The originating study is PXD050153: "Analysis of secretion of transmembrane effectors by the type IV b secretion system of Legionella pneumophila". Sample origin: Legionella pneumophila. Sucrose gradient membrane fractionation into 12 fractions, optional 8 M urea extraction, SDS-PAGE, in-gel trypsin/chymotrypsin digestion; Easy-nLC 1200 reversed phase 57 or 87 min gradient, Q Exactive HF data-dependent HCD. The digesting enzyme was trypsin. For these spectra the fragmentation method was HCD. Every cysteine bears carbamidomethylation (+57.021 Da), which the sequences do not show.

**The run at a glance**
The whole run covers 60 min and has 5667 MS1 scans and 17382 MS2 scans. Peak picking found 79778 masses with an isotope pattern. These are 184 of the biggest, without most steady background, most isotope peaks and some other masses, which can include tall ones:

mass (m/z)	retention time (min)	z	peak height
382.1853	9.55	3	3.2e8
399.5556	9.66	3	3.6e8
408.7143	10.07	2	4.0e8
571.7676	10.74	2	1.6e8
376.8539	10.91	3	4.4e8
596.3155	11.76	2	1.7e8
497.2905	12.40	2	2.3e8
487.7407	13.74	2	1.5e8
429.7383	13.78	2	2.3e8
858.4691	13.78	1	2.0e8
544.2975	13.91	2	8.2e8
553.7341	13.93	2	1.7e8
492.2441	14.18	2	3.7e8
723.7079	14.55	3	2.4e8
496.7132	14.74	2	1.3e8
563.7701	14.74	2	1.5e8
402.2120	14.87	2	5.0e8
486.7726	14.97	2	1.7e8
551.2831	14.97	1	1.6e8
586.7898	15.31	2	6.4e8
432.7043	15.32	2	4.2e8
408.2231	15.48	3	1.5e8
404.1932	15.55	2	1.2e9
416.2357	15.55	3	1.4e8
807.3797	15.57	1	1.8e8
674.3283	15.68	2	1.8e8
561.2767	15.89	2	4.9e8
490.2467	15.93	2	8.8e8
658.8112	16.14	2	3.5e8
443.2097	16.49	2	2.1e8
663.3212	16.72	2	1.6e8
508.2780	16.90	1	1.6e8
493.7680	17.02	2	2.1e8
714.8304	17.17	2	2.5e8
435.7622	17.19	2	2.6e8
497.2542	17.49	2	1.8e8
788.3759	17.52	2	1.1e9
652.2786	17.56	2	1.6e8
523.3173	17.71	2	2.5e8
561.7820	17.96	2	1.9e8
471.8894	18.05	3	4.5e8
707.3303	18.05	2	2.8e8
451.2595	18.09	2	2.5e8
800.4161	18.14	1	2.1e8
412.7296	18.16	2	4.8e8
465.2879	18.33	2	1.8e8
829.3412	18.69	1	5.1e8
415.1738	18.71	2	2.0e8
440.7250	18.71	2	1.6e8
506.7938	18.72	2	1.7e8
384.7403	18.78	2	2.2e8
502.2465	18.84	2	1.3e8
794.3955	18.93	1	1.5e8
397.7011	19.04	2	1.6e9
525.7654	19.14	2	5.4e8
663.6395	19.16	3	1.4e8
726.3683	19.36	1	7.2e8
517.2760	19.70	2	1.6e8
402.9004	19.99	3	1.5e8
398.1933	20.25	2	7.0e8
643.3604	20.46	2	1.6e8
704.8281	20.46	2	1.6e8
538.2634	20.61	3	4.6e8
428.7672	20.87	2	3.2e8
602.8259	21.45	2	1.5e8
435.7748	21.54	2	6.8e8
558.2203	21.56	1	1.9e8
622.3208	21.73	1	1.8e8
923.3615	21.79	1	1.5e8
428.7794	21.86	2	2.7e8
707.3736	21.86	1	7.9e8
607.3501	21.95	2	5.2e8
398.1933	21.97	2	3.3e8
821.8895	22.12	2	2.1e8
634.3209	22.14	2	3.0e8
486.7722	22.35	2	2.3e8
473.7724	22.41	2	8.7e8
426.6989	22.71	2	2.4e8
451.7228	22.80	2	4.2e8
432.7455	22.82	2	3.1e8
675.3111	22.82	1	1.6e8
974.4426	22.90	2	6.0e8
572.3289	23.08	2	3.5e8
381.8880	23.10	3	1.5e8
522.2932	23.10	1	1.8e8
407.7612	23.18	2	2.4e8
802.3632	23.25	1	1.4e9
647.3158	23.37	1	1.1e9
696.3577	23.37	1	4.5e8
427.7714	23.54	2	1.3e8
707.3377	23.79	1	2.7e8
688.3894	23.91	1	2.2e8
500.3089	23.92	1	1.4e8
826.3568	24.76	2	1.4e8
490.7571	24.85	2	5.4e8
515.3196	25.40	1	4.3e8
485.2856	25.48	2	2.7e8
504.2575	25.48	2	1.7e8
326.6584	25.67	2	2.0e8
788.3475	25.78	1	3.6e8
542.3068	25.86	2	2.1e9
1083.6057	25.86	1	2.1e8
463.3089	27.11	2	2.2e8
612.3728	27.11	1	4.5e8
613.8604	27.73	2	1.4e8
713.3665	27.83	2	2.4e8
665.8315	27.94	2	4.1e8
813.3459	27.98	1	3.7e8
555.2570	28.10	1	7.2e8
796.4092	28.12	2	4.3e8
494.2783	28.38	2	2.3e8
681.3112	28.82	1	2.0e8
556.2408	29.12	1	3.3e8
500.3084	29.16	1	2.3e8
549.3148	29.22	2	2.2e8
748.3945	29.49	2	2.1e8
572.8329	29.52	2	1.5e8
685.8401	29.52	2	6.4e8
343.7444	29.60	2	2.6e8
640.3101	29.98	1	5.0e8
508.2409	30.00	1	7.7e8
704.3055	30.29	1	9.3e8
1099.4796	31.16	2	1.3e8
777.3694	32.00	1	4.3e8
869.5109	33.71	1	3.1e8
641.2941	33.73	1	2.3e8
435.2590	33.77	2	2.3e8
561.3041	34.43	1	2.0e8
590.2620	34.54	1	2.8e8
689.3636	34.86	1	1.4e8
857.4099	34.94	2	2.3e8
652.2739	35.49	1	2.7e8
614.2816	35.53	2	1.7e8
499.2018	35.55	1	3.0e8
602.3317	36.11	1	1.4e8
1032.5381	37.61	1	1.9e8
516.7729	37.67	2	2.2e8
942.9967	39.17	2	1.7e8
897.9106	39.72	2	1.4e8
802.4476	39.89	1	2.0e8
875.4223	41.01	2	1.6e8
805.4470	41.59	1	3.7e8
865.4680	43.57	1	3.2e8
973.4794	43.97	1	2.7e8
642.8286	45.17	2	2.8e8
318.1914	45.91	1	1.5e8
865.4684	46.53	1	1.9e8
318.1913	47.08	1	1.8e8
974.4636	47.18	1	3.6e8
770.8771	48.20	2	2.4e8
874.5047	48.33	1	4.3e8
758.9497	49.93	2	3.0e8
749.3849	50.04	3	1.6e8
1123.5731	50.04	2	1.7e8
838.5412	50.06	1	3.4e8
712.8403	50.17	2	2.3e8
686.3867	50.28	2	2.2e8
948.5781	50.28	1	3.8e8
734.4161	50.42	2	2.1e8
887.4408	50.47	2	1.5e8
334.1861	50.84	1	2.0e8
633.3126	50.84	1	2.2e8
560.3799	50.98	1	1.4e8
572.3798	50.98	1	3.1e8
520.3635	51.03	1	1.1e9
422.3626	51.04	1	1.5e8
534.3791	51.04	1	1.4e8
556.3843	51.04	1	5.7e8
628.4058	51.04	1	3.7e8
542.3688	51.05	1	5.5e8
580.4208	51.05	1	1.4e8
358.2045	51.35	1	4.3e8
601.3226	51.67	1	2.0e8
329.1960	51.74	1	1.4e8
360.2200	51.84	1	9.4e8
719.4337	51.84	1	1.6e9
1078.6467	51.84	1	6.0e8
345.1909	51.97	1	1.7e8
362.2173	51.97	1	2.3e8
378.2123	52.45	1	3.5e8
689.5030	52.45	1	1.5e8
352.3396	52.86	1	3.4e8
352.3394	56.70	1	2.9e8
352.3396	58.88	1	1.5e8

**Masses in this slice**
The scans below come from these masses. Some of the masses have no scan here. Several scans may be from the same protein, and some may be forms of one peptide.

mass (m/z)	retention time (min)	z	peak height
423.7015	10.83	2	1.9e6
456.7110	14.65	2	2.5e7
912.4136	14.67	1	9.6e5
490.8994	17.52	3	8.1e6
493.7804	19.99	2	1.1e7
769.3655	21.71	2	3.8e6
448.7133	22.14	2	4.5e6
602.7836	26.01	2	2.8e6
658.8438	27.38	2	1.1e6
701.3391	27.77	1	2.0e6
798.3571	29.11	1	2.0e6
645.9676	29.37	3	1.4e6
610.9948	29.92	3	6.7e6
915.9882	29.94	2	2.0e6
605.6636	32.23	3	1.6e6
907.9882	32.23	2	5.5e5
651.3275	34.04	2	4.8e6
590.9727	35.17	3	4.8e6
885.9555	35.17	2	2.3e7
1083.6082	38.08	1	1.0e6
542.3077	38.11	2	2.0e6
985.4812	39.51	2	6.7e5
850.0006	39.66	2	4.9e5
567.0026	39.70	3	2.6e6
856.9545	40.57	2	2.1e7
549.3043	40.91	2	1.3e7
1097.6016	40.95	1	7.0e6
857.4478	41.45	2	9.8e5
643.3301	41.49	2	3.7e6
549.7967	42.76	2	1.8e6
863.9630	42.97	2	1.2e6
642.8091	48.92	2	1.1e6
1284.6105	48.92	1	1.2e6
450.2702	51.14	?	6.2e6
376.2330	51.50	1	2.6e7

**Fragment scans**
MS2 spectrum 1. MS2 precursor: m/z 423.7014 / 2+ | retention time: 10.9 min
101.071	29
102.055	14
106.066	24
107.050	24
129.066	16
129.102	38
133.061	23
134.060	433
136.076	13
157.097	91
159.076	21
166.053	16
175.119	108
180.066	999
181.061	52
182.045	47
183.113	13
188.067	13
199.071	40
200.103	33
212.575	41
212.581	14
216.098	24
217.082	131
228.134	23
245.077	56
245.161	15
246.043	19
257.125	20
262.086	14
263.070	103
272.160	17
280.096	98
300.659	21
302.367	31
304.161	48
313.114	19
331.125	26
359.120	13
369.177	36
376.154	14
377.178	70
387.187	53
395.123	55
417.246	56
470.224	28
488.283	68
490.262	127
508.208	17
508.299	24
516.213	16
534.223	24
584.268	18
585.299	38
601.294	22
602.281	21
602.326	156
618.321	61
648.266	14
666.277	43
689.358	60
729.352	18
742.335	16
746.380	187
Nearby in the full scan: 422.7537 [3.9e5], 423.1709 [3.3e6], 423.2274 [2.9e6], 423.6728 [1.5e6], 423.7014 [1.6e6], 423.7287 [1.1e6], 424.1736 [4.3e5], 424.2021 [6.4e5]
Ranked matches:
1. DENALER | almost certain, 98%
Protein: DotC (dotC, A0A128XJK1)
What each peak is: {"102.055": "immonium E", "175.119": "y1", "217.082": "a2", "245.077": "b2", "304.161": "y2", "331.125": "a3", "359.120": "b3", "417.246": "y3", "488.283": "y4", "585.299": "y5-NH3", "602.326": "y5"}
Likely interfering peptide: VGAQLSDR, charge 2, m/z 423.23; its peaks: b2 157.097, b3 228.134, y3 377.178, y4 490.262, y5 618.321, y6 689.358, y7 746.380

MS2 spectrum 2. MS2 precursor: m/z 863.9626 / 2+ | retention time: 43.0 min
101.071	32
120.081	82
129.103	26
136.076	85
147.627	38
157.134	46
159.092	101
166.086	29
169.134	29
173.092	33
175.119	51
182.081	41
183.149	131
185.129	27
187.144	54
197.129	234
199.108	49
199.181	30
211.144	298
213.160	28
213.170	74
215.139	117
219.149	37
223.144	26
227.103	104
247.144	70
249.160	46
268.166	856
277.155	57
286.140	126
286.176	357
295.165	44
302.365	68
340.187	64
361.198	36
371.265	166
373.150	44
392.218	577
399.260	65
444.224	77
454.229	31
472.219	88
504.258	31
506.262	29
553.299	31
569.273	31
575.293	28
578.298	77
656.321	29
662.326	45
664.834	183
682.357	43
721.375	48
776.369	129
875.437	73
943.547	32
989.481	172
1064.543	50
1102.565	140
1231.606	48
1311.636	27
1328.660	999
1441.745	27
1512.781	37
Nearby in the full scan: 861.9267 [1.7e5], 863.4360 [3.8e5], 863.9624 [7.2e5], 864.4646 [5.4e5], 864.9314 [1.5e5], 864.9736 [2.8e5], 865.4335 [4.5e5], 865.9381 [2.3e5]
Ranked matches:
1. ITALPELNVNSAE[Methyl]WR | highly likely, 90%
Protein: DotC (dotC, A0A128XJK1)
What each peak is: {"157.134": "AL-CO internal", "159.092": "immonium W", "173.092": "TA internal", "175.119": "y1", "183.149": "LP-CO internal", "185.129": "AL internal", "187.144": "a2", "197.129": "b2-H2O", "199.108": "PE-CO internal", "211.144": "LP internal", "215.139": "b2", "227.103": "PE internal", "268.166": "b3-H2O", "286.176": "b3", "340.187": "LPE internal", "361.198": "y2", "371.265": "a4", "399.260": "b4", "454.229": "PELN internal", "504.258": "y3", "553.299": "PELNV internal", "575.293": "y4", "656.321": "y11-NH3++", "662.326": "y5", "664.834": "y11++", "721.375": "y12++", "776.369": "y6", "875.437": "y7", "989.481": "y8", "1102.565": "y9", "1231.606": "y10", "1311.636": "y11-NH3", "1328.660": "y11", "1441.745": "y12", "1512.781": "y13"}

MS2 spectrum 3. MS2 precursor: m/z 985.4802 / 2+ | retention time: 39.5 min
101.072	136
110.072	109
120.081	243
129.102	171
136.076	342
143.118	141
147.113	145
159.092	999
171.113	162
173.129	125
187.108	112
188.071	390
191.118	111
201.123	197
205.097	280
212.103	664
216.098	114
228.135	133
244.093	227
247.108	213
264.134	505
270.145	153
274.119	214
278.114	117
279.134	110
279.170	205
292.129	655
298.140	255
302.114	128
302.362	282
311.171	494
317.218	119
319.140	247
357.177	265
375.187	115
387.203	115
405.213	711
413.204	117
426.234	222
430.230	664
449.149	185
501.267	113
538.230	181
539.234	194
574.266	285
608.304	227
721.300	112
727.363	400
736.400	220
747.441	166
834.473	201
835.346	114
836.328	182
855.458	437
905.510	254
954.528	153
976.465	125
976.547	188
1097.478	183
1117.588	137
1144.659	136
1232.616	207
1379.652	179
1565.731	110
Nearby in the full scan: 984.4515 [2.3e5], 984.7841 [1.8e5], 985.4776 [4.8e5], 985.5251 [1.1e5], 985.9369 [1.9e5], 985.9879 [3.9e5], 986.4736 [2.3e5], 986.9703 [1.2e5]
Ranked matches:
1. QYLWM[Oxidation]DYVKPEAPNVT | highly likely, 90%
Protein: DotC (dotC, A0A128XJK1)
What each peak is: {"101.072": "a1", "136.076": "immonium Y", "159.092": "immonium W", "201.123": "y2-H2O", "212.103": "PN internal", "264.134": "a2", "274.119": "b2-H2O", "292.129": "b2", "298.140": "PEA internal", "311.171": "PNV internal", "387.203": "b3-H2O", "405.213": "b3", "413.204": "y4-NH3", "426.234": "KPEA internal", "430.230": "y4", "449.149": "WM[Oxidation]D internal", "501.267": "y5", "574.266": "b4-NH3", "608.304": "y11-NH3++", "721.300": "b5-NH3", "727.363": "y7", "835.346": "b6-H2O", "836.328": "b6-NH3", "855.458": "y8", "954.528": "y9", "976.465": "prec-H2O++", "1097.478": "b8-H2O", "1117.588": "y10", "1232.616": "y11", "1379.652": "y12", "1565.731": "y13"}

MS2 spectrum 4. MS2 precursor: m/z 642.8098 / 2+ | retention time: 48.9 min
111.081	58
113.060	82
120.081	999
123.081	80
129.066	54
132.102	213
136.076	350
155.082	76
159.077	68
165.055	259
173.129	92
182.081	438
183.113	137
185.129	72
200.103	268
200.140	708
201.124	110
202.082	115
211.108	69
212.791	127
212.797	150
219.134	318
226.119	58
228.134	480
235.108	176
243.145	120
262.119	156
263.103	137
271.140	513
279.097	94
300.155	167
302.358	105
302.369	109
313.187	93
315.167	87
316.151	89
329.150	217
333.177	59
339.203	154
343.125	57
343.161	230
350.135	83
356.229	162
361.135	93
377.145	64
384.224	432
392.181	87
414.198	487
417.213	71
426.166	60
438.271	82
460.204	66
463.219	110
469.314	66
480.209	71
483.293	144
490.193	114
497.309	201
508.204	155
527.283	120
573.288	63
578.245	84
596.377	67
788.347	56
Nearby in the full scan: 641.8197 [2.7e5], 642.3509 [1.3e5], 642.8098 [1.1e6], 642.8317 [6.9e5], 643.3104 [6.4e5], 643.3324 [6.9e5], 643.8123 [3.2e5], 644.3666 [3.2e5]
Ranked matches:
1. NLDAIYDFNSL | almost certain, 99%
Protein: DotC (dotC, A0A128XJK1)
What each peak is: {"120.081": "immonium F", "132.102": "y1", "136.076": "immonium Y", "185.129": "AI internal", "200.140": "a2", "201.124": "y2-H2O", "202.082": "NS internal", "211.108": "b2-NH3", "219.134": "y2", "228.134": "b2", "235.108": "DF-CO internal", "262.119": "FN internal", "263.103": "DF internal", "279.097": "YD internal", "300.155": "LDA internal", "315.167": "a3", "316.151": "y3-NH3", "333.177": "y3", "343.161": "b3", "377.145": "DFN internal", "392.181": "IYD internal", "414.198": "b4", "426.166": "YDF internal", "463.219": "y4-NH3", "527.283": "b5", "578.245": "y5-NH3", "788.347": "b7-NH3"}

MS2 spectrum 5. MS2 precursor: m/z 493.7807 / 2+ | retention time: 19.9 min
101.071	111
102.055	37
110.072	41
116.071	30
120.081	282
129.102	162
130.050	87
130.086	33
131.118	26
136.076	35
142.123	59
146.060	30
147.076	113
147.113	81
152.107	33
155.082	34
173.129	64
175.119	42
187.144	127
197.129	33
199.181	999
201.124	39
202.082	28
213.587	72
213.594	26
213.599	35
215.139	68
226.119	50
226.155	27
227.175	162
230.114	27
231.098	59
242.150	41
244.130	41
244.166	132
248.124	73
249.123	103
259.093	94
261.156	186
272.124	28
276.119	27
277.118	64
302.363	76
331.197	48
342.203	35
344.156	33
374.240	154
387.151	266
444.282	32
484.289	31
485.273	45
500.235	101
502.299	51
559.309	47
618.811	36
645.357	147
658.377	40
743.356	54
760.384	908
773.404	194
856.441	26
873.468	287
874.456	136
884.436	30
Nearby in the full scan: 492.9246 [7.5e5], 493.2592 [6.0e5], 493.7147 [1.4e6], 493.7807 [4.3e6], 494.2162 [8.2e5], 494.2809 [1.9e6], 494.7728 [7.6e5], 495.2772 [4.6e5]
Ranked matches:
1. IIDE[Methyl]QLNK | highly likely, 90%
Protein: DotC (dotC, A0A128XJK1)
What each peak is: {"101.071": "immonium Q", "129.102": "y1-H2O", "130.086": "y1-NH3", "147.113": "y1", "199.181": "a2", "227.175": "b2", "231.098": "DE[Methyl]-CO internal", "242.150": "QL internal", "244.130": "y2-NH3", "259.093": "DE[Methyl] internal", "261.156": "y2", "272.124": "E[Methyl]Q internal", "342.203": "b3", "374.240": "y3", "387.151": "DE[Methyl]Q internal", "484.289": "y4-H2O", "500.235": "IDE[Methyl]Q internal", "502.299": "y4", "645.357": "y5", "743.356": "y6-NH3", "760.384": "y6", "856.441": "y7-NH3", "873.468": "y7"}

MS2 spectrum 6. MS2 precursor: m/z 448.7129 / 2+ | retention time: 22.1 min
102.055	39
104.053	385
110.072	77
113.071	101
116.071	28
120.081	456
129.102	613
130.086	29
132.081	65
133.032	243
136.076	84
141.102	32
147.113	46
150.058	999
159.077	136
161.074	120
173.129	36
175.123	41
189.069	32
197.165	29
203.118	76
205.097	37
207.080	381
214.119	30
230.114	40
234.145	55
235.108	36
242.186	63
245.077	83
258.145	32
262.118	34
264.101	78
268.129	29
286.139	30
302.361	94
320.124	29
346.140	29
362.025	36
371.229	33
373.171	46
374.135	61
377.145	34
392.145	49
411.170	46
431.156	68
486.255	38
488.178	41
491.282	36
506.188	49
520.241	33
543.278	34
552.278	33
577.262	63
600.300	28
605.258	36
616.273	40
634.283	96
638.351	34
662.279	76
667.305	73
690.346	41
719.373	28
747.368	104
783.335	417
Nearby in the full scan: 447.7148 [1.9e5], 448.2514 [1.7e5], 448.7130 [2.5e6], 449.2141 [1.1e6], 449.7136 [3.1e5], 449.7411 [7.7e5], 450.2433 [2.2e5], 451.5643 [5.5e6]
Ranked matches:
1. IKEDFGGM | almost certain, 99%
Protein: DotC (dotC, A0A128XJK1)
What each peak is: {"102.055": "immonium E", "104.053": "immonium M", "120.081": "immonium F", "150.058": "y1", "189.069": "y2-H2O", "205.097": "FG internal", "207.080": "y2", "242.186": "b2", "245.077": "ED internal", "258.145": "KE internal", "262.118": "FGG internal", "264.101": "y3", "320.124": "DFG internal", "371.229": "b3", "373.171": "KED internal", "374.135": "EDF-H2O internal", "377.145": "DFGG internal", "392.145": "EDF internal", "411.170": "y4", "486.255": "b4", "520.241": "KEDF internal", "690.346": "b6", "719.373": "a7", "747.368": "b7", "783.335": "y7"}

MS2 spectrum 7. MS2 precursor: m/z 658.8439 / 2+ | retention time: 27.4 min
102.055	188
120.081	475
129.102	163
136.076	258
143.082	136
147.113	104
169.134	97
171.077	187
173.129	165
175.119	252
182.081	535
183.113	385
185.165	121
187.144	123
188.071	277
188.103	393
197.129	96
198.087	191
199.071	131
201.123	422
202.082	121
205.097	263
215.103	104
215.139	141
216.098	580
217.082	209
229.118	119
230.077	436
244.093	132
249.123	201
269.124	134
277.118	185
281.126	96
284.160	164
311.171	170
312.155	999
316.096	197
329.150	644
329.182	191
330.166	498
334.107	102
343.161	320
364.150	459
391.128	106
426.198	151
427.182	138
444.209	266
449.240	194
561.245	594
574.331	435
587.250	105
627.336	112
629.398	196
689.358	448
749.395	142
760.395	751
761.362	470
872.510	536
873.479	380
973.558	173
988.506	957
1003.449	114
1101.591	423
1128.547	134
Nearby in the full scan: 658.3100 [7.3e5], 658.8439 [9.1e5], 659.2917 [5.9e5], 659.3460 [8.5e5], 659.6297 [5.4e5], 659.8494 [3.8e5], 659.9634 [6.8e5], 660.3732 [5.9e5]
Ranked matches:
1. NTLN[Deamidated]LADAQSIR | almost certain, 99%
Protein: DotC (dotC, A0A128XJK1)
What each peak is: {"175.119": "y1", "188.103": "a2", "198.087": "b2-H2O", "199.071": "b2-NH3", "216.098": "b2", "311.171": "b3-H2O", "312.155": "b3-NH3", "329.182": "b3", "330.166": "TLN[Deamidated] internal", "426.198": "b4-H2O", "427.182": "b4-NH3", "444.209": "b4", "574.331": "y5", "689.358": "y6", "760.395": "y7", "873.479": "y8", "988.506": "y9", "1101.591": "y10"}

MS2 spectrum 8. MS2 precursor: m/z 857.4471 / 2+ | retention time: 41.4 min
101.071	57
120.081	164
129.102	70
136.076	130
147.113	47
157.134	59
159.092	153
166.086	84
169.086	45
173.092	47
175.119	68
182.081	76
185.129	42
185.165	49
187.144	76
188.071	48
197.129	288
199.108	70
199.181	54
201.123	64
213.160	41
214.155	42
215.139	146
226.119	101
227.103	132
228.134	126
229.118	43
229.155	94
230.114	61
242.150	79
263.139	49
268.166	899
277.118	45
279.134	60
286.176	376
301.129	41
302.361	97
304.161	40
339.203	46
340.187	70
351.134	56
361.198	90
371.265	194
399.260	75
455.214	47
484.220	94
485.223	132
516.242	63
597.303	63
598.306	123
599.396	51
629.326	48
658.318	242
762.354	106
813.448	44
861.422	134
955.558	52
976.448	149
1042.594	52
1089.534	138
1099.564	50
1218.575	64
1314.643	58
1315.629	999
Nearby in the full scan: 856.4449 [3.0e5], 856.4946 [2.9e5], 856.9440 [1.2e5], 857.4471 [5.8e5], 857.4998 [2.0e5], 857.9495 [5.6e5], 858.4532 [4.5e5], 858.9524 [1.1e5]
Against scan 2, this peptide measures about 13.03 Da lighter. Recurring here: that scan's b2, b3, b4, y1 and y2. Shifted by that mass, divided by the ion's charge: scan 2's y8 to 976.448, y9 to 1089.534, y10 to 1218.575, y11 to 1315.629, y11++ to 658.318.
Ranked matches:
1. ITALPELN[Deamidated]VNSAEWR | almost certain, 99%
Protein: DotC (dotC, A0A128XJK1)
What each peak is: {"157.134": "AL-CO internal", "159.092": "immonium W", "173.092": "TA internal", "175.119": "y1", "185.129": "AL internal", "187.144": "a2", "197.129": "b2-H2O", "199.108": "PE-CO internal", "201.123": "LN[Deamidated]-CO internal", "215.139": "b2", "227.103": "PE internal", "229.118": "LN[Deamidated] internal", "268.166": "b3-H2O", "286.176": "b3", "340.187": "LPE internal", "361.198": "y2", "371.265": "a4", "399.260": "b4", "455.214": "PELN[Deamidated] internal", "658.318": "y11++", "762.354": "y6", "861.422": "y7", "976.448": "y8", "1089.534": "y9", "1218.575": "y10", "1315.629": "y11"}

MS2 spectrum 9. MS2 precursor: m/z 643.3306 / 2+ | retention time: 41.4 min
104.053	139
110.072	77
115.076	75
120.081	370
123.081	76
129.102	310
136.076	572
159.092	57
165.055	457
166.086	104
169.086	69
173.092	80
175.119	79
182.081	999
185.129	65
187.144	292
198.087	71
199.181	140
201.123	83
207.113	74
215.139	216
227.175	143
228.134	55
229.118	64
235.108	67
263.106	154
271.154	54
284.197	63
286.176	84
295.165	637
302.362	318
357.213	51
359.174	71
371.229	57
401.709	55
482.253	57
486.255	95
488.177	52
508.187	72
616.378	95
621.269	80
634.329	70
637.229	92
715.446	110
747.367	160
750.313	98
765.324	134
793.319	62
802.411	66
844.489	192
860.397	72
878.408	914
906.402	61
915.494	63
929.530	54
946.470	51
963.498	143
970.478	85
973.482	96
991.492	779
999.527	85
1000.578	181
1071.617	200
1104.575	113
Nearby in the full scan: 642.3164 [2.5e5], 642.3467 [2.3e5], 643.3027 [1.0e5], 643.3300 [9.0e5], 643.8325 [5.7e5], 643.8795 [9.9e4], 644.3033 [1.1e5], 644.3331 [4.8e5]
Relative to scan 6, this peptide measures about 389.24 Da heavier. Recurring here: scan 6's b3, b4 and b7.
Ranked matches:
1. IKEDFGGMILY | almost certain, 99%
Protein: DotC (dotC, A0A128XJK1)
What each peak is: {"104.053": "immonium M", "120.081": "immonium F", "136.076": "immonium Y", "182.081": "y1", "199.181": "IL-CO internal", "227.175": "IL internal", "295.165": "y2", "359.174": "GGMI internal", "371.229": "b3", "486.255": "b4", "634.329": "prec-H2O++", "747.367": "b7", "860.397": "b8-H2O", "878.408": "b8", "963.498": "a9", "973.482": "b9-H2O", "991.492": "b9", "1104.575": "b10"}

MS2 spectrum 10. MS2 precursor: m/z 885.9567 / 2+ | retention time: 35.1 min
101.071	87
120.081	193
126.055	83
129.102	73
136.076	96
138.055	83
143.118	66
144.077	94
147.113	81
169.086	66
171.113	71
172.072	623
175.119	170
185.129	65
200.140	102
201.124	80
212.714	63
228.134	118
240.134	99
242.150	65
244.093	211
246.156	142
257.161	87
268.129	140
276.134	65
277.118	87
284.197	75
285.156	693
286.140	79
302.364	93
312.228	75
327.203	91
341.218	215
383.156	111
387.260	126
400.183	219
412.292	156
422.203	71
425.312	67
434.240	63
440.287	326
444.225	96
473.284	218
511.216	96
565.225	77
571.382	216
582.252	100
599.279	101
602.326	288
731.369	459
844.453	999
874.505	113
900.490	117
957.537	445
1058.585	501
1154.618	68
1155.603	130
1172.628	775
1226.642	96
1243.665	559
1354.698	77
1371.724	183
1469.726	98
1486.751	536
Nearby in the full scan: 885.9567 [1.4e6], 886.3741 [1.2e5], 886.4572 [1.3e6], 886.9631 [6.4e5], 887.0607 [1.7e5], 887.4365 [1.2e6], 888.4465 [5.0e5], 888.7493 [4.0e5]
Ranked matches:
1. NGIDQANTILEENIAR | almost certain, 99%
Protein: DotC (dotC, A0A128XJK1)
What each peak is: {"101.071": "immonium Q", "143.118": "GI-CO internal", "144.077": "a2", "171.113": "GI internal", "172.072": "b2", "175.119": "y1", "185.129": "IA internal", "200.140": "NI-CO internal", "228.134": "NI internal", "244.093": "DQ internal", "246.156": "y2", "257.161": "a3", "268.129": "b3-NH3", "285.156": "b3", "286.140": "GID internal", "383.156": "b4-NH3", "400.183": "b4", "473.284": "y4", "511.216": "b5-NH3", "582.252": "b6-NH3", "599.279": "b6", "602.326": "y5", "731.369": "y6", "844.453": "y7", "957.537": "y8", "1058.585": "y9", "1154.618": "y10-H2O", "1155.603": "y10-NH3", "1172.628": "y10", "1226.642": "y11-NH3", "1243.665": "y11", "1354.698": "y12-NH3", "1371.724": "y12", "1469.726": "y13-NH3", "1486.751": "y13"}

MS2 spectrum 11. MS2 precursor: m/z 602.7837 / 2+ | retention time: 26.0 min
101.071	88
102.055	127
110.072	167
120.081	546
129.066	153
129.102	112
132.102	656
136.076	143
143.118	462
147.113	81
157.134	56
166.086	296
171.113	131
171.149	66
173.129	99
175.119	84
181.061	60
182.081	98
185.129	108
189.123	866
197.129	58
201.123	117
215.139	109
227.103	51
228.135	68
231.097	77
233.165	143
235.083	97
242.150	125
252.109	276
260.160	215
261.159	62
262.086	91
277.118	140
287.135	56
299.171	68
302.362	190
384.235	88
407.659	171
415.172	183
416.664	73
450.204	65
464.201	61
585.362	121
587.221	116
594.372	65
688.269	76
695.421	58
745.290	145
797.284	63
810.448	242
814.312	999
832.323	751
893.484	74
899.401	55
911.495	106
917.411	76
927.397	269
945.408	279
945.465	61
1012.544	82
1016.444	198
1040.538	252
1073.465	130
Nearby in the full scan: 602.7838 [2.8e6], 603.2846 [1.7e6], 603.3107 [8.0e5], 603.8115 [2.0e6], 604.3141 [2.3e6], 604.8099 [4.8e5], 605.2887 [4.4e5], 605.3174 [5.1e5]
Ranked matches:
1. NHYGDTGSLAGL | almost certain, 99%
Protein: DotC (dotC, A0A128XJK1)
What each peak is: {"101.071": "AG-CO internal", "110.072": "immonium H", "129.066": "AG internal", "132.102": "y1", "136.076": "immonium Y", "157.134": "LA-CO internal", "171.113": "y2-H2O", "173.129": "SL-CO internal", "185.129": "LA internal", "189.123": "y2", "201.123": "SL internal", "235.083": "b2-NH3", "242.150": "y3-H2O", "252.109": "b2", "260.160": "y3", "407.659": "b8-H2O++", "415.172": "b3", "416.664": "b8++", "464.201": "b9-H2O++", "587.221": "b5", "688.269": "b6", "745.290": "b7", "814.312": "b8-H2O", "832.323": "b8", "917.411": "a9", "927.397": "b9-H2O", "945.408": "b9", "1016.444": "b10", "1073.465": "b11"}

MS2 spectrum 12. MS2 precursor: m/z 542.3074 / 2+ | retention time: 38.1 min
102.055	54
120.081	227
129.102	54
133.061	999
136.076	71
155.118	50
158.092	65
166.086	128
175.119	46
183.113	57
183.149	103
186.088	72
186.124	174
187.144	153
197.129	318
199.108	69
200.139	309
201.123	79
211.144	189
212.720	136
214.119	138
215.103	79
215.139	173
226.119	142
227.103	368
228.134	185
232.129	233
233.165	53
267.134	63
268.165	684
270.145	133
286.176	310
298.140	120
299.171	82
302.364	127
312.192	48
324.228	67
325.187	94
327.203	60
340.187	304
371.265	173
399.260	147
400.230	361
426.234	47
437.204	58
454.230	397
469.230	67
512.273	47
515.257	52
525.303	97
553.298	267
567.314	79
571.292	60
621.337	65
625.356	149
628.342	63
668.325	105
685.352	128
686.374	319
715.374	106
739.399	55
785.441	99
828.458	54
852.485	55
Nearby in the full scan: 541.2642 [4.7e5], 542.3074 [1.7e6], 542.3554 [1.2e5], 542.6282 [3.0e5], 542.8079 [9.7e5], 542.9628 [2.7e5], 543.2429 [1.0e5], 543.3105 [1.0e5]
Relative to scan 8, the neutral mass is about 630.28 Da lighter. Shared peaks include that scan's b2, b3 and b4. Shifted by that mass: that scan's y11 to 685.352 (y6 here).
Ranked matches:
1. ITALPELNVN | almost certain, 99%
Protein: DotC (dotC, A0A128XJK1)
What each peak is: {"102.055": "immonium E", "133.061": "y1", "187.144": "a2", "197.129": "b2-H2O", "214.119": "y2-H2O", "215.103": "y2-NH3", "215.139": "b2", "232.129": "y2", "268.165": "b3-H2O", "286.176": "b3", "327.203": "LNV internal", "340.187": "LPE internal", "371.265": "a4", "399.260": "b4", "454.230": "PELN internal", "553.298": "PELNV internal", "625.356": "b6", "668.325": "y6-NH3", "685.352": "y6", "852.485": "b8"}

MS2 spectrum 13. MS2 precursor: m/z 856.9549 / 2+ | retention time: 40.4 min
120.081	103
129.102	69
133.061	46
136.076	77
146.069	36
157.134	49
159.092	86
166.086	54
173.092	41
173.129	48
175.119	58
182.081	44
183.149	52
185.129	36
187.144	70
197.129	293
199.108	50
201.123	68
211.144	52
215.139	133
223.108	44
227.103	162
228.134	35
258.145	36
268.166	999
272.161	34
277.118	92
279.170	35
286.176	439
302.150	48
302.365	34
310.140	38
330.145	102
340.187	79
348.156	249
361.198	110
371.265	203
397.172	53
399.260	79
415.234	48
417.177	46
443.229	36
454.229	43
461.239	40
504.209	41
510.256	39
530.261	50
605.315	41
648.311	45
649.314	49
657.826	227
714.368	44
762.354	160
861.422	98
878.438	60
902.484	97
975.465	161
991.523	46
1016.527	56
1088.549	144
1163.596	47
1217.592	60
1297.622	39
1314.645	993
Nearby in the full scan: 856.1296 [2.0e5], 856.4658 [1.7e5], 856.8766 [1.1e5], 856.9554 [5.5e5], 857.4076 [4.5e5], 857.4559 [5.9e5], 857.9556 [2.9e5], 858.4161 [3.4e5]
Against scan 8, the neutral mass is about 0.98 Da lighter. The peaks in common include that scan's b2, b3, b4, y1, y2, y6 and y7. Shifted by that mass, divided by the ion's charge: that scan's y8 to 975.465, y9 to 1088.549, y10 to 1217.592, y11 to 1314.645, y11++ to 657.826.
Ranked matches:
1. ITALPELNVNSAEWR | almost certain, 99%
Protein: DotC (dotC, A0A128XJK1)
What each peak is: {"157.134": "AL-CO internal", "159.092": "immonium W", "173.092": "TA internal", "175.119": "y1", "183.149": "LP-CO internal", "185.129": "AL internal", "187.144": "a2", "197.129": "b2-H2O", "199.108": "PE-CO internal", "211.144": "LP internal", "215.139": "b2", "227.103": "PE internal", "228.134": "LN internal", "268.166": "b3-H2O", "286.176": "b3", "340.187": "LPE internal", "361.198": "y2", "371.265": "a4", "399.260": "b4", "454.229": "PELN internal", "648.311": "y5", "649.314": "y11-NH3++", "657.826": "y11++", "714.368": "y12++", "762.354": "y6", "861.422": "y7", "975.465": "y8", "1088.549": "y9", "1217.592": "y10", "1297.622": "y11-NH3", "1314.645": "y11"}

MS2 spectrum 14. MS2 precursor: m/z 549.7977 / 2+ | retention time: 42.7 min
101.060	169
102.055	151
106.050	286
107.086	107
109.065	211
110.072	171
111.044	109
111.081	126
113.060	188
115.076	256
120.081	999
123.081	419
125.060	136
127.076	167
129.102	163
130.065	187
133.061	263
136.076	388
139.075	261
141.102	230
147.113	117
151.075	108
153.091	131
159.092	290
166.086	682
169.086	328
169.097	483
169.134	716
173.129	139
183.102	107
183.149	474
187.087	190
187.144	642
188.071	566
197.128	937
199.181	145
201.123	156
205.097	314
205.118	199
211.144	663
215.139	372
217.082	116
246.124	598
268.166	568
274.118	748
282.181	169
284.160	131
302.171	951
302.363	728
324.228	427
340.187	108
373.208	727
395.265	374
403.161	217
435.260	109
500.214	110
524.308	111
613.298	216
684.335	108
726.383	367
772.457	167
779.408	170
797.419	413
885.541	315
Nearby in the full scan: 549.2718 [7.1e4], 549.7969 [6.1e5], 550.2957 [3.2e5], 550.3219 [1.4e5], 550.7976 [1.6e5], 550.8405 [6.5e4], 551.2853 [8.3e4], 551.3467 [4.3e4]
Ranked matches:
1. SWQ[Deamidated]PIIAPVS | almost certain, 99%
Protein: DotC (dotC, A0A128XJK1)
What each peak is: {"106.050": "y1", "159.092": "immonium W", "205.118": "y2", "246.124": "a2", "268.166": "APV internal", "274.118": "b2", "282.181": "IAP internal", "284.160": "y3-H2O", "302.171": "y3", "324.228": "PII internal", "340.187": "Q[Deamidated]PI internal", "373.208": "y4", "395.265": "PIIA internal", "403.161": "b3", "500.214": "b4", "613.298": "b5", "726.383": "b6", "779.408": "b7-H2O", "797.419": "b7"}

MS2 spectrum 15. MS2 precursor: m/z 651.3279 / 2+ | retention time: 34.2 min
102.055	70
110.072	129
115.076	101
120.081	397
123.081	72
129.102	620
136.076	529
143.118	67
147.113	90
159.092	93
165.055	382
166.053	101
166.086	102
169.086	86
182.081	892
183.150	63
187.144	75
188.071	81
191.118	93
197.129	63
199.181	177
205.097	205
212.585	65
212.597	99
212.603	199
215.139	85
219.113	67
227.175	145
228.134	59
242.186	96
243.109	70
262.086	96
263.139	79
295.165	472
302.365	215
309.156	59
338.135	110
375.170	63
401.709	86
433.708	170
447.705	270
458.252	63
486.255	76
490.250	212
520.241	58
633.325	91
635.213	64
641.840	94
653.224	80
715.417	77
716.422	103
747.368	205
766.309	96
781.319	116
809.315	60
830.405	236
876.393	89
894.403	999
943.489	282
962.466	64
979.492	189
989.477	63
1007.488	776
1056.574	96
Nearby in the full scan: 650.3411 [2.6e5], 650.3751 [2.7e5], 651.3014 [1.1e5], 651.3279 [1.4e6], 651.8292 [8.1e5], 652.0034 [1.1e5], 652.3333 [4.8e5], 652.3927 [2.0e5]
Compared with scan 9, this peptide measures about 15.99 Da heavier. Recurring here: scan 9's b4, b7, y1 and y2. Moved by the same mass: scan 9's b8 to 894.403, b9 to 1007.488.
Ranked matches:
1. IKEDFGGM[Oxidation]ILY | almost certain, 99%
Protein: DotC (dotC, A0A128XJK1)
What each peak is: {"102.055": "immonium E", "120.081": "immonium F", "136.076": "immonium Y", "182.081": "y1", "199.181": "IL-CO internal", "205.097": "FG internal", "227.175": "IL internal", "242.186": "b2", "262.086": "GGM[Oxidation] internal", "295.165": "y2", "375.170": "GGM[Oxidation]I internal", "447.705": "b8++", "486.255": "b4", "520.241": "KEDF internal", "633.325": "b5", "747.368": "b7", "830.405": "b8-CH4SO", "876.393": "b8-H2O", "894.403": "b8", "943.489": "b9-CH4SO", "979.492": "a9", "989.477": "b9-H2O", "1007.488": "b9", "1056.574": "b10-CH4SO"}

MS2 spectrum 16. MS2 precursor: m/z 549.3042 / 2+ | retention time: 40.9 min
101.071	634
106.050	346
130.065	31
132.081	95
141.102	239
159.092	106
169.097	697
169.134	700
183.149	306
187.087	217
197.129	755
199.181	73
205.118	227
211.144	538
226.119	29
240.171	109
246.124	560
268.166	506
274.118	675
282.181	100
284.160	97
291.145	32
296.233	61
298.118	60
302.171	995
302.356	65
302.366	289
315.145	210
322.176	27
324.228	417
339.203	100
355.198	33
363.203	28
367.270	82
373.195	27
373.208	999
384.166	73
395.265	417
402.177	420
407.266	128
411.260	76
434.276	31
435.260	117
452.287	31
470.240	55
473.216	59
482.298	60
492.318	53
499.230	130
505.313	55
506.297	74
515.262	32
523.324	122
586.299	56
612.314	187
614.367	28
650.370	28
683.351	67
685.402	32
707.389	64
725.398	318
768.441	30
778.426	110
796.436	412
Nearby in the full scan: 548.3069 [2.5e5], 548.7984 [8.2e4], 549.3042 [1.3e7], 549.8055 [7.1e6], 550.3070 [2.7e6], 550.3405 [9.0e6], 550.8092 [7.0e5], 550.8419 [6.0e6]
Compared with scan 14, the neutral mass is about 0.99 Da lighter. The peaks in common include scan 14's b2, y1, y2, y3 and y4. Moved by the same mass: scan 14's b3 to 402.177, b4 to 499.230, b5 to 612.314, b6 to 725.398, b7 to 796.436.
Ranked matches:
1. SWQPIIAPVS | almost certain, 99%
Protein: DotC (dotC, A0A128XJK1)
What each peak is: {"101.071": "immonium Q", "106.050": "y1", "141.102": "AP-CO internal", "159.092": "immonium W", "169.097": "AP internal", "169.134": "PV-CO internal", "183.149": "PI-CO internal", "197.129": "PV internal", "205.118": "y2", "211.144": "PI internal", "226.119": "QP internal", "246.124": "a2", "268.166": "APV internal", "274.118": "b2", "282.181": "IAP internal", "284.160": "y3-H2O", "302.171": "y3", "315.145": "WQ internal", "324.228": "PII internal", "339.203": "QPI internal", "355.198": "y4-H2O", "373.208": "y4", "384.166": "b3-H2O", "395.265": "PIIA internal", "402.177": "b3", "452.287": "QPII internal", "492.318": "PIIAP internal", "499.230": "b4", "612.314": "b5", "707.389": "b6-H2O", "725.398": "b6", "768.441": "a7", "778.426": "b7-H2O", "796.436": "b7"}

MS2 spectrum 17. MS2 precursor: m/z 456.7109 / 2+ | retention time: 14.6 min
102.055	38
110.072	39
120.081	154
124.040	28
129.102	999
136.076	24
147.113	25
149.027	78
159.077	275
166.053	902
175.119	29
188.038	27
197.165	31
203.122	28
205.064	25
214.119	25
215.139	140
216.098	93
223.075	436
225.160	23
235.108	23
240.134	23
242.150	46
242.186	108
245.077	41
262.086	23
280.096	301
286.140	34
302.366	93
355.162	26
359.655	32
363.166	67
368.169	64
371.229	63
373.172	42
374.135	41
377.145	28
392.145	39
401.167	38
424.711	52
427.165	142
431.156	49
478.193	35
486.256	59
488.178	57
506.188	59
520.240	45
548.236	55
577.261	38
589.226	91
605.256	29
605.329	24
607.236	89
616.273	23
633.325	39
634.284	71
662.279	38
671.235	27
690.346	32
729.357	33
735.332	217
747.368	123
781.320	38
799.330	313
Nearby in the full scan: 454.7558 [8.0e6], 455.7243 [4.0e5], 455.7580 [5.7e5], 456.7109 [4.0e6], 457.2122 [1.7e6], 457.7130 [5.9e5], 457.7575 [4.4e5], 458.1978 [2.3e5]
Relative to scan 6, the neutral mass is about 16.00 Da heavier. The peaks in common include that scan's b2, b3, b4, b6 and b7. Moved by the same mass: that scan's y1 to 166.053, y2 to 223.075, y3 to 280.096, y4 to 427.165, y7 to 799.330.
Ranked matches:
1. IKEDFGGM[Oxidation] | almost certain, 99%
Protein: DotC (dotC, A0A128XJK1)
What each peak is: {"102.055": "immonium E", "120.081": "immonium F", "159.077": "y2-CH4SO", "166.053": "y1", "205.064": "y2-H2O", "216.098": "y3-CH4SO", "223.075": "y2", "225.160": "b2-NH3", "242.186": "b2", "245.077": "ED internal", "262.086": "y3-H2O", "280.096": "y3", "355.162": "KED-H2O internal", "363.166": "y4-CH4SO", "371.229": "b3", "373.172": "KED internal", "374.135": "EDF-H2O internal", "377.145": "DFGG internal", "392.145": "EDF internal", "424.711": "prec-CH4SO++", "427.165": "y4", "478.193": "y5-CH4SO", "486.256": "b4", "520.240": "KEDF internal", "605.329": "a5", "607.236": "y6-CH4SO", "633.325": "b5", "671.235": "y6", "690.346": "b6", "729.357": "b7-H2O", "735.332": "y7-CH4SO", "747.368": "b7", "781.320": "y7-H2O", "799.330": "y7"}

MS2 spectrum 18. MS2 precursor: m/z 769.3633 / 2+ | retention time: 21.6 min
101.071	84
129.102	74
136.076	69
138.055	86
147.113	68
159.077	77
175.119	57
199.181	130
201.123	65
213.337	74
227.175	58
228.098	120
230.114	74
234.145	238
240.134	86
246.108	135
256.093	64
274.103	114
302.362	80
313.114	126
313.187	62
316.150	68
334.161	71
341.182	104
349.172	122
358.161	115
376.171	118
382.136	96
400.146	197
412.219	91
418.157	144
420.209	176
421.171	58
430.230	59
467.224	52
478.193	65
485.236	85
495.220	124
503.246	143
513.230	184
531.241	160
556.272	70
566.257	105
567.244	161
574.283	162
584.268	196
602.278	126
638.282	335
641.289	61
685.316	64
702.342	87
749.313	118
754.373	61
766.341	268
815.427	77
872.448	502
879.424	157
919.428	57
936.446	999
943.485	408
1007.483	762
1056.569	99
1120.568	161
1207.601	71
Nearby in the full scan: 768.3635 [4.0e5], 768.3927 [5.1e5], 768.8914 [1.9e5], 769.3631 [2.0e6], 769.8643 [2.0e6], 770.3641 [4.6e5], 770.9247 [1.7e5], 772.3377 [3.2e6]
Ranked matches:
1. GDTGSLAGLQAM[Oxidation]ADSK | almost certain, 99%
Protein: DotC (dotC, A0A128XJK1)
What each peak is: {"101.071": "immonium Q", "129.102": "y1-H2O", "147.113": "y1", "159.077": "TG internal", "201.123": "SL internal", "234.145": "y2", "246.108": "a3", "256.093": "b3-H2O", "274.103": "b3", "313.114": "b4-H2O", "313.187": "LQA internal", "349.172": "y3", "400.146": "b5-H2O", "418.157": "b5", "420.209": "y4", "503.246": "a6", "513.230": "b6-H2O", "531.241": "b6", "567.244": "y5", "574.283": "a7", "584.268": "b7-H2O", "602.278": "b7", "638.282": "y6", "641.289": "b8-H2O", "702.342": "y7-CH4SO", "749.313": "y7-NH3", "754.373": "b9-H2O", "766.341": "y7", "815.427": "y8-CH4SO", "872.448": "y9-CH4SO", "879.424": "y8", "919.428": "y9-NH3", "936.446": "y9", "943.485": "y10-CH4SO", "1007.483": "y10", "1056.569": "y11-CH4SO", "1120.568": "y11", "1207.601": "y12"}

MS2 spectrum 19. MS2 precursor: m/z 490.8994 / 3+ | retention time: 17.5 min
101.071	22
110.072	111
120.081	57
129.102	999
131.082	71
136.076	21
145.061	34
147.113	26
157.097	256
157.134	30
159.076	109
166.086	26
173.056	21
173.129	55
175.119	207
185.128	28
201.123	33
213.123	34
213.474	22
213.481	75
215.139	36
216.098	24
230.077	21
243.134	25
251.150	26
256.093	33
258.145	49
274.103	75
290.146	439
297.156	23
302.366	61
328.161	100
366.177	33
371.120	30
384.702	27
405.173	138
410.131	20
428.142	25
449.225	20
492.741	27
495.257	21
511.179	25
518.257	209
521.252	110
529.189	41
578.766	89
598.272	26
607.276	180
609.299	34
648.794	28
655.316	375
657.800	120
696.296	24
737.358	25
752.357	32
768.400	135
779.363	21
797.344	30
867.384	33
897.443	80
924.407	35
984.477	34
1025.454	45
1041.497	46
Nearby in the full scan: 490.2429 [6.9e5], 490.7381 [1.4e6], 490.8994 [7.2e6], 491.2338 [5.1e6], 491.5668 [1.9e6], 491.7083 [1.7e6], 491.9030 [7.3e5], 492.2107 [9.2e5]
Ranked matches:
1. GVTGDGSEIHIDDR | almost certain, 99%
Protein: DotC (dotC, A0A128XJK1)
What each peak is: {"110.072": "immonium H", "129.102": "a2", "131.082": "TG-CO internal", "145.061": "GS internal", "157.097": "b2", "159.076": "TG internal", "173.056": "GD internal", "173.129": "VT-CO internal", "175.119": "y1", "201.123": "VT internal", "215.139": "EI-CO internal", "230.077": "GDG internal", "243.134": "EI internal", "251.150": "IH internal", "256.093": "TGD-H2O internal", "258.145": "b3", "274.103": "TGD internal", "290.146": "y2", "297.156": "b4-H2O", "328.161": "y5++", "366.177": "HID internal", "384.702": "y6++", "405.173": "y3", "449.225": "y7++", "492.741": "y8++", "518.257": "y4", "521.252": "y9++", "578.766": "y10++", "598.272": "y11-H2O++", "607.276": "y11++", "648.794": "b13++", "655.316": "y5", "657.800": "y12++", "768.400": "y6", "897.443": "y7", "984.477": "y8", "1041.497": "y9"}

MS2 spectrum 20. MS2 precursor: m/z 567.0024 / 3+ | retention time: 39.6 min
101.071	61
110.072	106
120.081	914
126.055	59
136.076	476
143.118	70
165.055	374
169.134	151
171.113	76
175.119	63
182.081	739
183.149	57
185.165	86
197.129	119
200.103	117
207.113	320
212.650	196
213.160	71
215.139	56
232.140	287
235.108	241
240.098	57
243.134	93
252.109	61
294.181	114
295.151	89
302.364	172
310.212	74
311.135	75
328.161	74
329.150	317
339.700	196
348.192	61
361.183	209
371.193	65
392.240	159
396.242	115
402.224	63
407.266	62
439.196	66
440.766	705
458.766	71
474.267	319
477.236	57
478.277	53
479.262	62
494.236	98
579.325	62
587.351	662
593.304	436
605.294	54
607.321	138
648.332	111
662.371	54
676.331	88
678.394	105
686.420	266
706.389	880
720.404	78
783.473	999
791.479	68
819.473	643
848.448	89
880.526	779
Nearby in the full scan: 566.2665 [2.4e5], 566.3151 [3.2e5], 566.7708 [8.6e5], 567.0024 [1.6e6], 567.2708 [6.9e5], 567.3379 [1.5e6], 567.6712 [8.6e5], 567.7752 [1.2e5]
Ranked matches:
1. VLEHNILPPVLLEGR | almost certain, 99%
Protein: DotC (dotC, A0A128XJK1)
What each peak is: {"110.072": "immonium H", "169.134": "PV-CO internal", "175.119": "y1", "185.165": "a2", "197.129": "PV internal", "213.160": "b2", "215.139": "LE-CO internal", "232.140": "y2", "243.134": "LE internal", "252.109": "HN internal", "294.181": "y5++", "310.212": "PVL internal", "361.183": "y3", "392.240": "y7++", "407.266": "LPPV internal", "440.766": "y8++", "458.766": "b8++", "474.267": "y4", "478.277": "HNIL internal", "479.262": "b4", "494.236": "LEHN internal", "587.351": "y5", "593.304": "b5", "678.394": "a6", "686.420": "y6", "706.389": "b6", "783.473": "y7", "791.479": "a7", "819.473": "b7", "880.526": "y8"}

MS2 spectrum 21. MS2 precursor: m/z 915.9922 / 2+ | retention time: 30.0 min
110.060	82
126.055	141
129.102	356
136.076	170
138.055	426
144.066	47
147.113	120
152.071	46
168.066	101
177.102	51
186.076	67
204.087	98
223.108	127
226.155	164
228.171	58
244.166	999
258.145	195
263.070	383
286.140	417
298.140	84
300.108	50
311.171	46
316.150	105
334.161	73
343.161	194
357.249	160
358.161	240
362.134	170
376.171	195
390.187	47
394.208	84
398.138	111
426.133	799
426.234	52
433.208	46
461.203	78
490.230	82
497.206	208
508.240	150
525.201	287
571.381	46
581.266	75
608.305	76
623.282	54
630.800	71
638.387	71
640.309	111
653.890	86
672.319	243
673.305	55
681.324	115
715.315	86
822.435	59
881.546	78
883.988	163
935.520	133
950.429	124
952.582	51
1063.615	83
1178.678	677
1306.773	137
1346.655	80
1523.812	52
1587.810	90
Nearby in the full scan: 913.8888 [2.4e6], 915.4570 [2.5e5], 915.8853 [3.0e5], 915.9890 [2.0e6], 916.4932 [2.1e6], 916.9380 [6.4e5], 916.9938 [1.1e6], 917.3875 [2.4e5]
Ranked matches:
1. M[Oxidation]DYVKPEAPNVTLLPK | almost certain, 99%
Protein: DotC (dotC, A0A128XJK1)
What each peak is: {"129.102": "y1-H2O", "136.076": "immonium Y", "147.113": "y1", "226.155": "y2-H2O", "228.171": "VK internal", "244.166": "y2", "263.070": "b2", "298.140": "PEA internal", "311.171": "PNV internal", "357.249": "y3", "362.134": "b3-CH4SO", "398.138": "a3", "426.133": "b3", "426.234": "KPEA internal", "461.203": "b4-CH4SO", "497.206": "a4", "525.201": "b4", "571.381": "y5", "581.266": "b10++", "608.305": "PEAPNV internal", "630.800": "b11++", "638.387": "PNVTLL internal", "653.890": "y12++", "672.319": "b12-H2O++", "681.324": "b12++", "881.546": "y8", "883.988": "prec-CH4SO++", "950.429": "b8", "952.582": "y9", "1063.615": "y10-H2O", "1178.678": "y11", "1306.773": "y12", "1523.812": "b14-CH4SO", "1587.810": "b14"}

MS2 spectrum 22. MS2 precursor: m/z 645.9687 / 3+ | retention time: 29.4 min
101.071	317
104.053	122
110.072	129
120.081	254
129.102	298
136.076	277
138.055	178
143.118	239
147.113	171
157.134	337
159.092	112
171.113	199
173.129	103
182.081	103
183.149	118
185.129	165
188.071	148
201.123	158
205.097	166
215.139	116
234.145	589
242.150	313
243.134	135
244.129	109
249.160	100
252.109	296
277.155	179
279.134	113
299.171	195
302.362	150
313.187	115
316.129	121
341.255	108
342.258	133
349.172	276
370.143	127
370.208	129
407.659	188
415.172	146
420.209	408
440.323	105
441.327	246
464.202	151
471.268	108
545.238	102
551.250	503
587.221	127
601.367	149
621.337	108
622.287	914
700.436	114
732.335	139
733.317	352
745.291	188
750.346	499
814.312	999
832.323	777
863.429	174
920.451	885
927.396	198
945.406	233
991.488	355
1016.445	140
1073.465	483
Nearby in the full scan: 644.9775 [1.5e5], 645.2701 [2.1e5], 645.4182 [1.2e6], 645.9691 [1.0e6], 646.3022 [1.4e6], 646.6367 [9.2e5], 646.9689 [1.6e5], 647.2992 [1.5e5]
Compared with scan 11, the neutral mass is about 731.33 Da heavier. The peaks in common include that scan's b2, b3, b5, b7, b8, b9, b10 and b11. Shifted by that mass: that scan's y1 to 863.429 (y8 here), y2 to 920.451 (y9 here), y3 to 991.488 (y10 here).
Ranked matches:
1. NHYGDTGSLAGLQAMADSK | almost certain, 99%
Protein: DotC (dotC, A0A128XJK1)
What each peak is: {"101.071": "immonium Q", "104.053": "immonium M", "110.072": "immonium H", "129.102": "y1-H2O", "136.076": "immonium Y", "143.118": "GL-CO internal", "147.113": "y1", "157.134": "LA-CO internal", "171.113": "GL internal", "173.129": "SL-CO internal", "185.129": "LA internal", "201.123": "SL internal", "234.145": "y2", "242.150": "LQ internal", "252.109": "b2", "299.171": "GLQ internal", "313.187": "LQA internal", "349.172": "y3", "370.208": "AGLQ internal", "407.659": "b8-H2O++", "415.172": "b3", "420.209": "y4", "464.202": "b9-H2O++", "551.250": "y5", "587.221": "b5", "622.287": "y6", "732.335": "y7-H2O", "733.317": "y7-NH3", "745.291": "b7", "750.346": "y7", "814.312": "b8-H2O", "832.323": "b8", "863.429": "y8", "920.451": "y9", "927.396": "b9-H2O", "945.406": "b9", "991.488": "y10", "1016.445": "b10", "1073.465": "b11"}

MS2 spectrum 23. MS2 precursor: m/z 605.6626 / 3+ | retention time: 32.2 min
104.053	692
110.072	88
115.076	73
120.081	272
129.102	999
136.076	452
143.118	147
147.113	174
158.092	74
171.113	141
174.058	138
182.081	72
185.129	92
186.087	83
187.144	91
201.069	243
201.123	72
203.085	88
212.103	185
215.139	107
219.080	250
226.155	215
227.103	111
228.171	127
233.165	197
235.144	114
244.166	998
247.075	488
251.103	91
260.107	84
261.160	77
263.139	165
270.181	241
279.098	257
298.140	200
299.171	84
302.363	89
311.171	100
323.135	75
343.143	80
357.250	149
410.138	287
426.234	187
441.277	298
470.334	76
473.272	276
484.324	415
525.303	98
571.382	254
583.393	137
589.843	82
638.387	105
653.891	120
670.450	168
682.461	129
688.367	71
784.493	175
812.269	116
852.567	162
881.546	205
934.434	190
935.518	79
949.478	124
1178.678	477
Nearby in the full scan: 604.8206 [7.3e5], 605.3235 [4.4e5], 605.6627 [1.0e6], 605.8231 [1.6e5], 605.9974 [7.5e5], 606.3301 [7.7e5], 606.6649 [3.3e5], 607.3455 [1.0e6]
Against scan 21, the neutral mass is about 16.00 Da lighter. Shared peaks include scan 21's y1, y2, y3, y5, y8, y11 and y12++. Shifted by that mass: scan 21's b3 to 410.138, b8 to 934.434.
Ranked matches:
1. MDYVKPEAPNVTLLPK | almost certain, 99%
Protein: DotC (dotC, A0A128XJK1)
What each peak is: {"104.053": "immonium M", "129.102": "y1-H2O", "136.076": "immonium Y", "147.113": "y1", "187.144": "TL-CO internal", "201.123": "VT internal", "212.103": "PN internal", "215.139": "TL internal", "219.080": "a2", "226.155": "y2-H2O", "227.103": "PE internal", "228.171": "VK internal", "235.144": "YV-CO internal", "244.166": "y2", "247.075": "b2", "251.103": "DY-CO internal", "263.139": "YV internal", "279.098": "DY internal", "298.140": "PEA internal", "311.171": "PNV internal", "357.250": "y3", "410.138": "b3", "426.234": "KPEA internal", "441.277": "y8++", "470.334": "y4", "525.303": "PNVTL internal", "571.382": "y5", "589.843": "y11++", "638.387": "PNVTLL internal", "653.891": "y12++", "670.450": "y6", "784.493": "y7", "881.546": "y8", "934.434": "b8", "1178.678": "y11"}

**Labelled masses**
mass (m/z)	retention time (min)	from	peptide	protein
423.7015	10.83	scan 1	DENALER	dotC
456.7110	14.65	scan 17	IKEDFGGM[Oxidation]	dotC
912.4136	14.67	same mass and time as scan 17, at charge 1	IKEDFGGM[Oxidation]	dotC
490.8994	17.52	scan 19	GVTGDGSEIHIDDR	dotC
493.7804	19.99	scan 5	IIDE[Methyl]QLNK	dotC
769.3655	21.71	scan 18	GDTGSLAGLQAM[Oxidation]ADSK	dotC
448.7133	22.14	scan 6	IKEDFGGM	dotC
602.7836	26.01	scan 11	NHYGDTGSLAGL	dotC
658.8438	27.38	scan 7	NTLN[Deamidated]LADAQSIR	dotC
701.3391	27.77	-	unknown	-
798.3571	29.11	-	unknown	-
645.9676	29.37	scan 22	NHYGDTGSLAGLQAMADSK	dotC
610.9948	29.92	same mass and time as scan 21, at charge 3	M[Oxidation]DYVKPEAPNVTLLPK	dotC
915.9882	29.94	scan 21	M[Oxidation]DYVKPEAPNVTLLPK	dotC
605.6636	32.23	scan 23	MDYVKPEAPNVTLLPK	dotC
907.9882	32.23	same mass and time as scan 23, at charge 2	MDYVKPEAPNVTLLPK	dotC
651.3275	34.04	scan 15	IKEDFGGM[Oxidation]ILY	dotC
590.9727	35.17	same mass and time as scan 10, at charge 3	NGIDQANTILEENIAR	dotC
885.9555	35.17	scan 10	NGIDQANTILEENIAR	dotC
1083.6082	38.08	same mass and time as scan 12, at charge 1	ITALPELNVN	dotC
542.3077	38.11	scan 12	ITALPELNVN	dotC
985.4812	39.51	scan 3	QYLWM[Oxidation]DYVKPEAPNVT	dotC
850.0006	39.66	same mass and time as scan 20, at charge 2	VLEHNILPPVLLEGR	dotC
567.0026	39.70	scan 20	VLEHNILPPVLLEGR	dotC
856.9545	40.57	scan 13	ITALPELNVNSAEWR	dotC
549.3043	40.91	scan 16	SWQPIIAPVS	dotC
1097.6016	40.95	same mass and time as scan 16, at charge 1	SWQPIIAPVS	dotC
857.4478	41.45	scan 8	ITALPELN[Deamidated]VNSAEWR	dotC
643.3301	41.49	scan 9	IKEDFGGMILY	dotC
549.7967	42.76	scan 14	SWQ[Deamidated]PIIAPVS	dotC
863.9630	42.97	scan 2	ITALPELNVNSAE[Methyl]WR	dotC
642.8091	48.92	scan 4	NLDAIYDFNSL	dotC
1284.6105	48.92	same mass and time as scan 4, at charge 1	NLDAIYDFNSL	dotC
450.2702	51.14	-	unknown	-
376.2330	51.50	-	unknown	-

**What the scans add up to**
- Scans 1, 2, 3, 4, 5, 6, 7, 8, 9, 10, 11, 12, 13, 14, 15, 16, 17, 18, 19, 20, 21, 22 and 23: 17 peptides of DotC (dotC, A0A128XJK1). These scans cover residues 23-41, 78-85, 89-126, 149-168, 186-212, 232-245, 249-263, 269-275 and 294-303 of its 303 residues.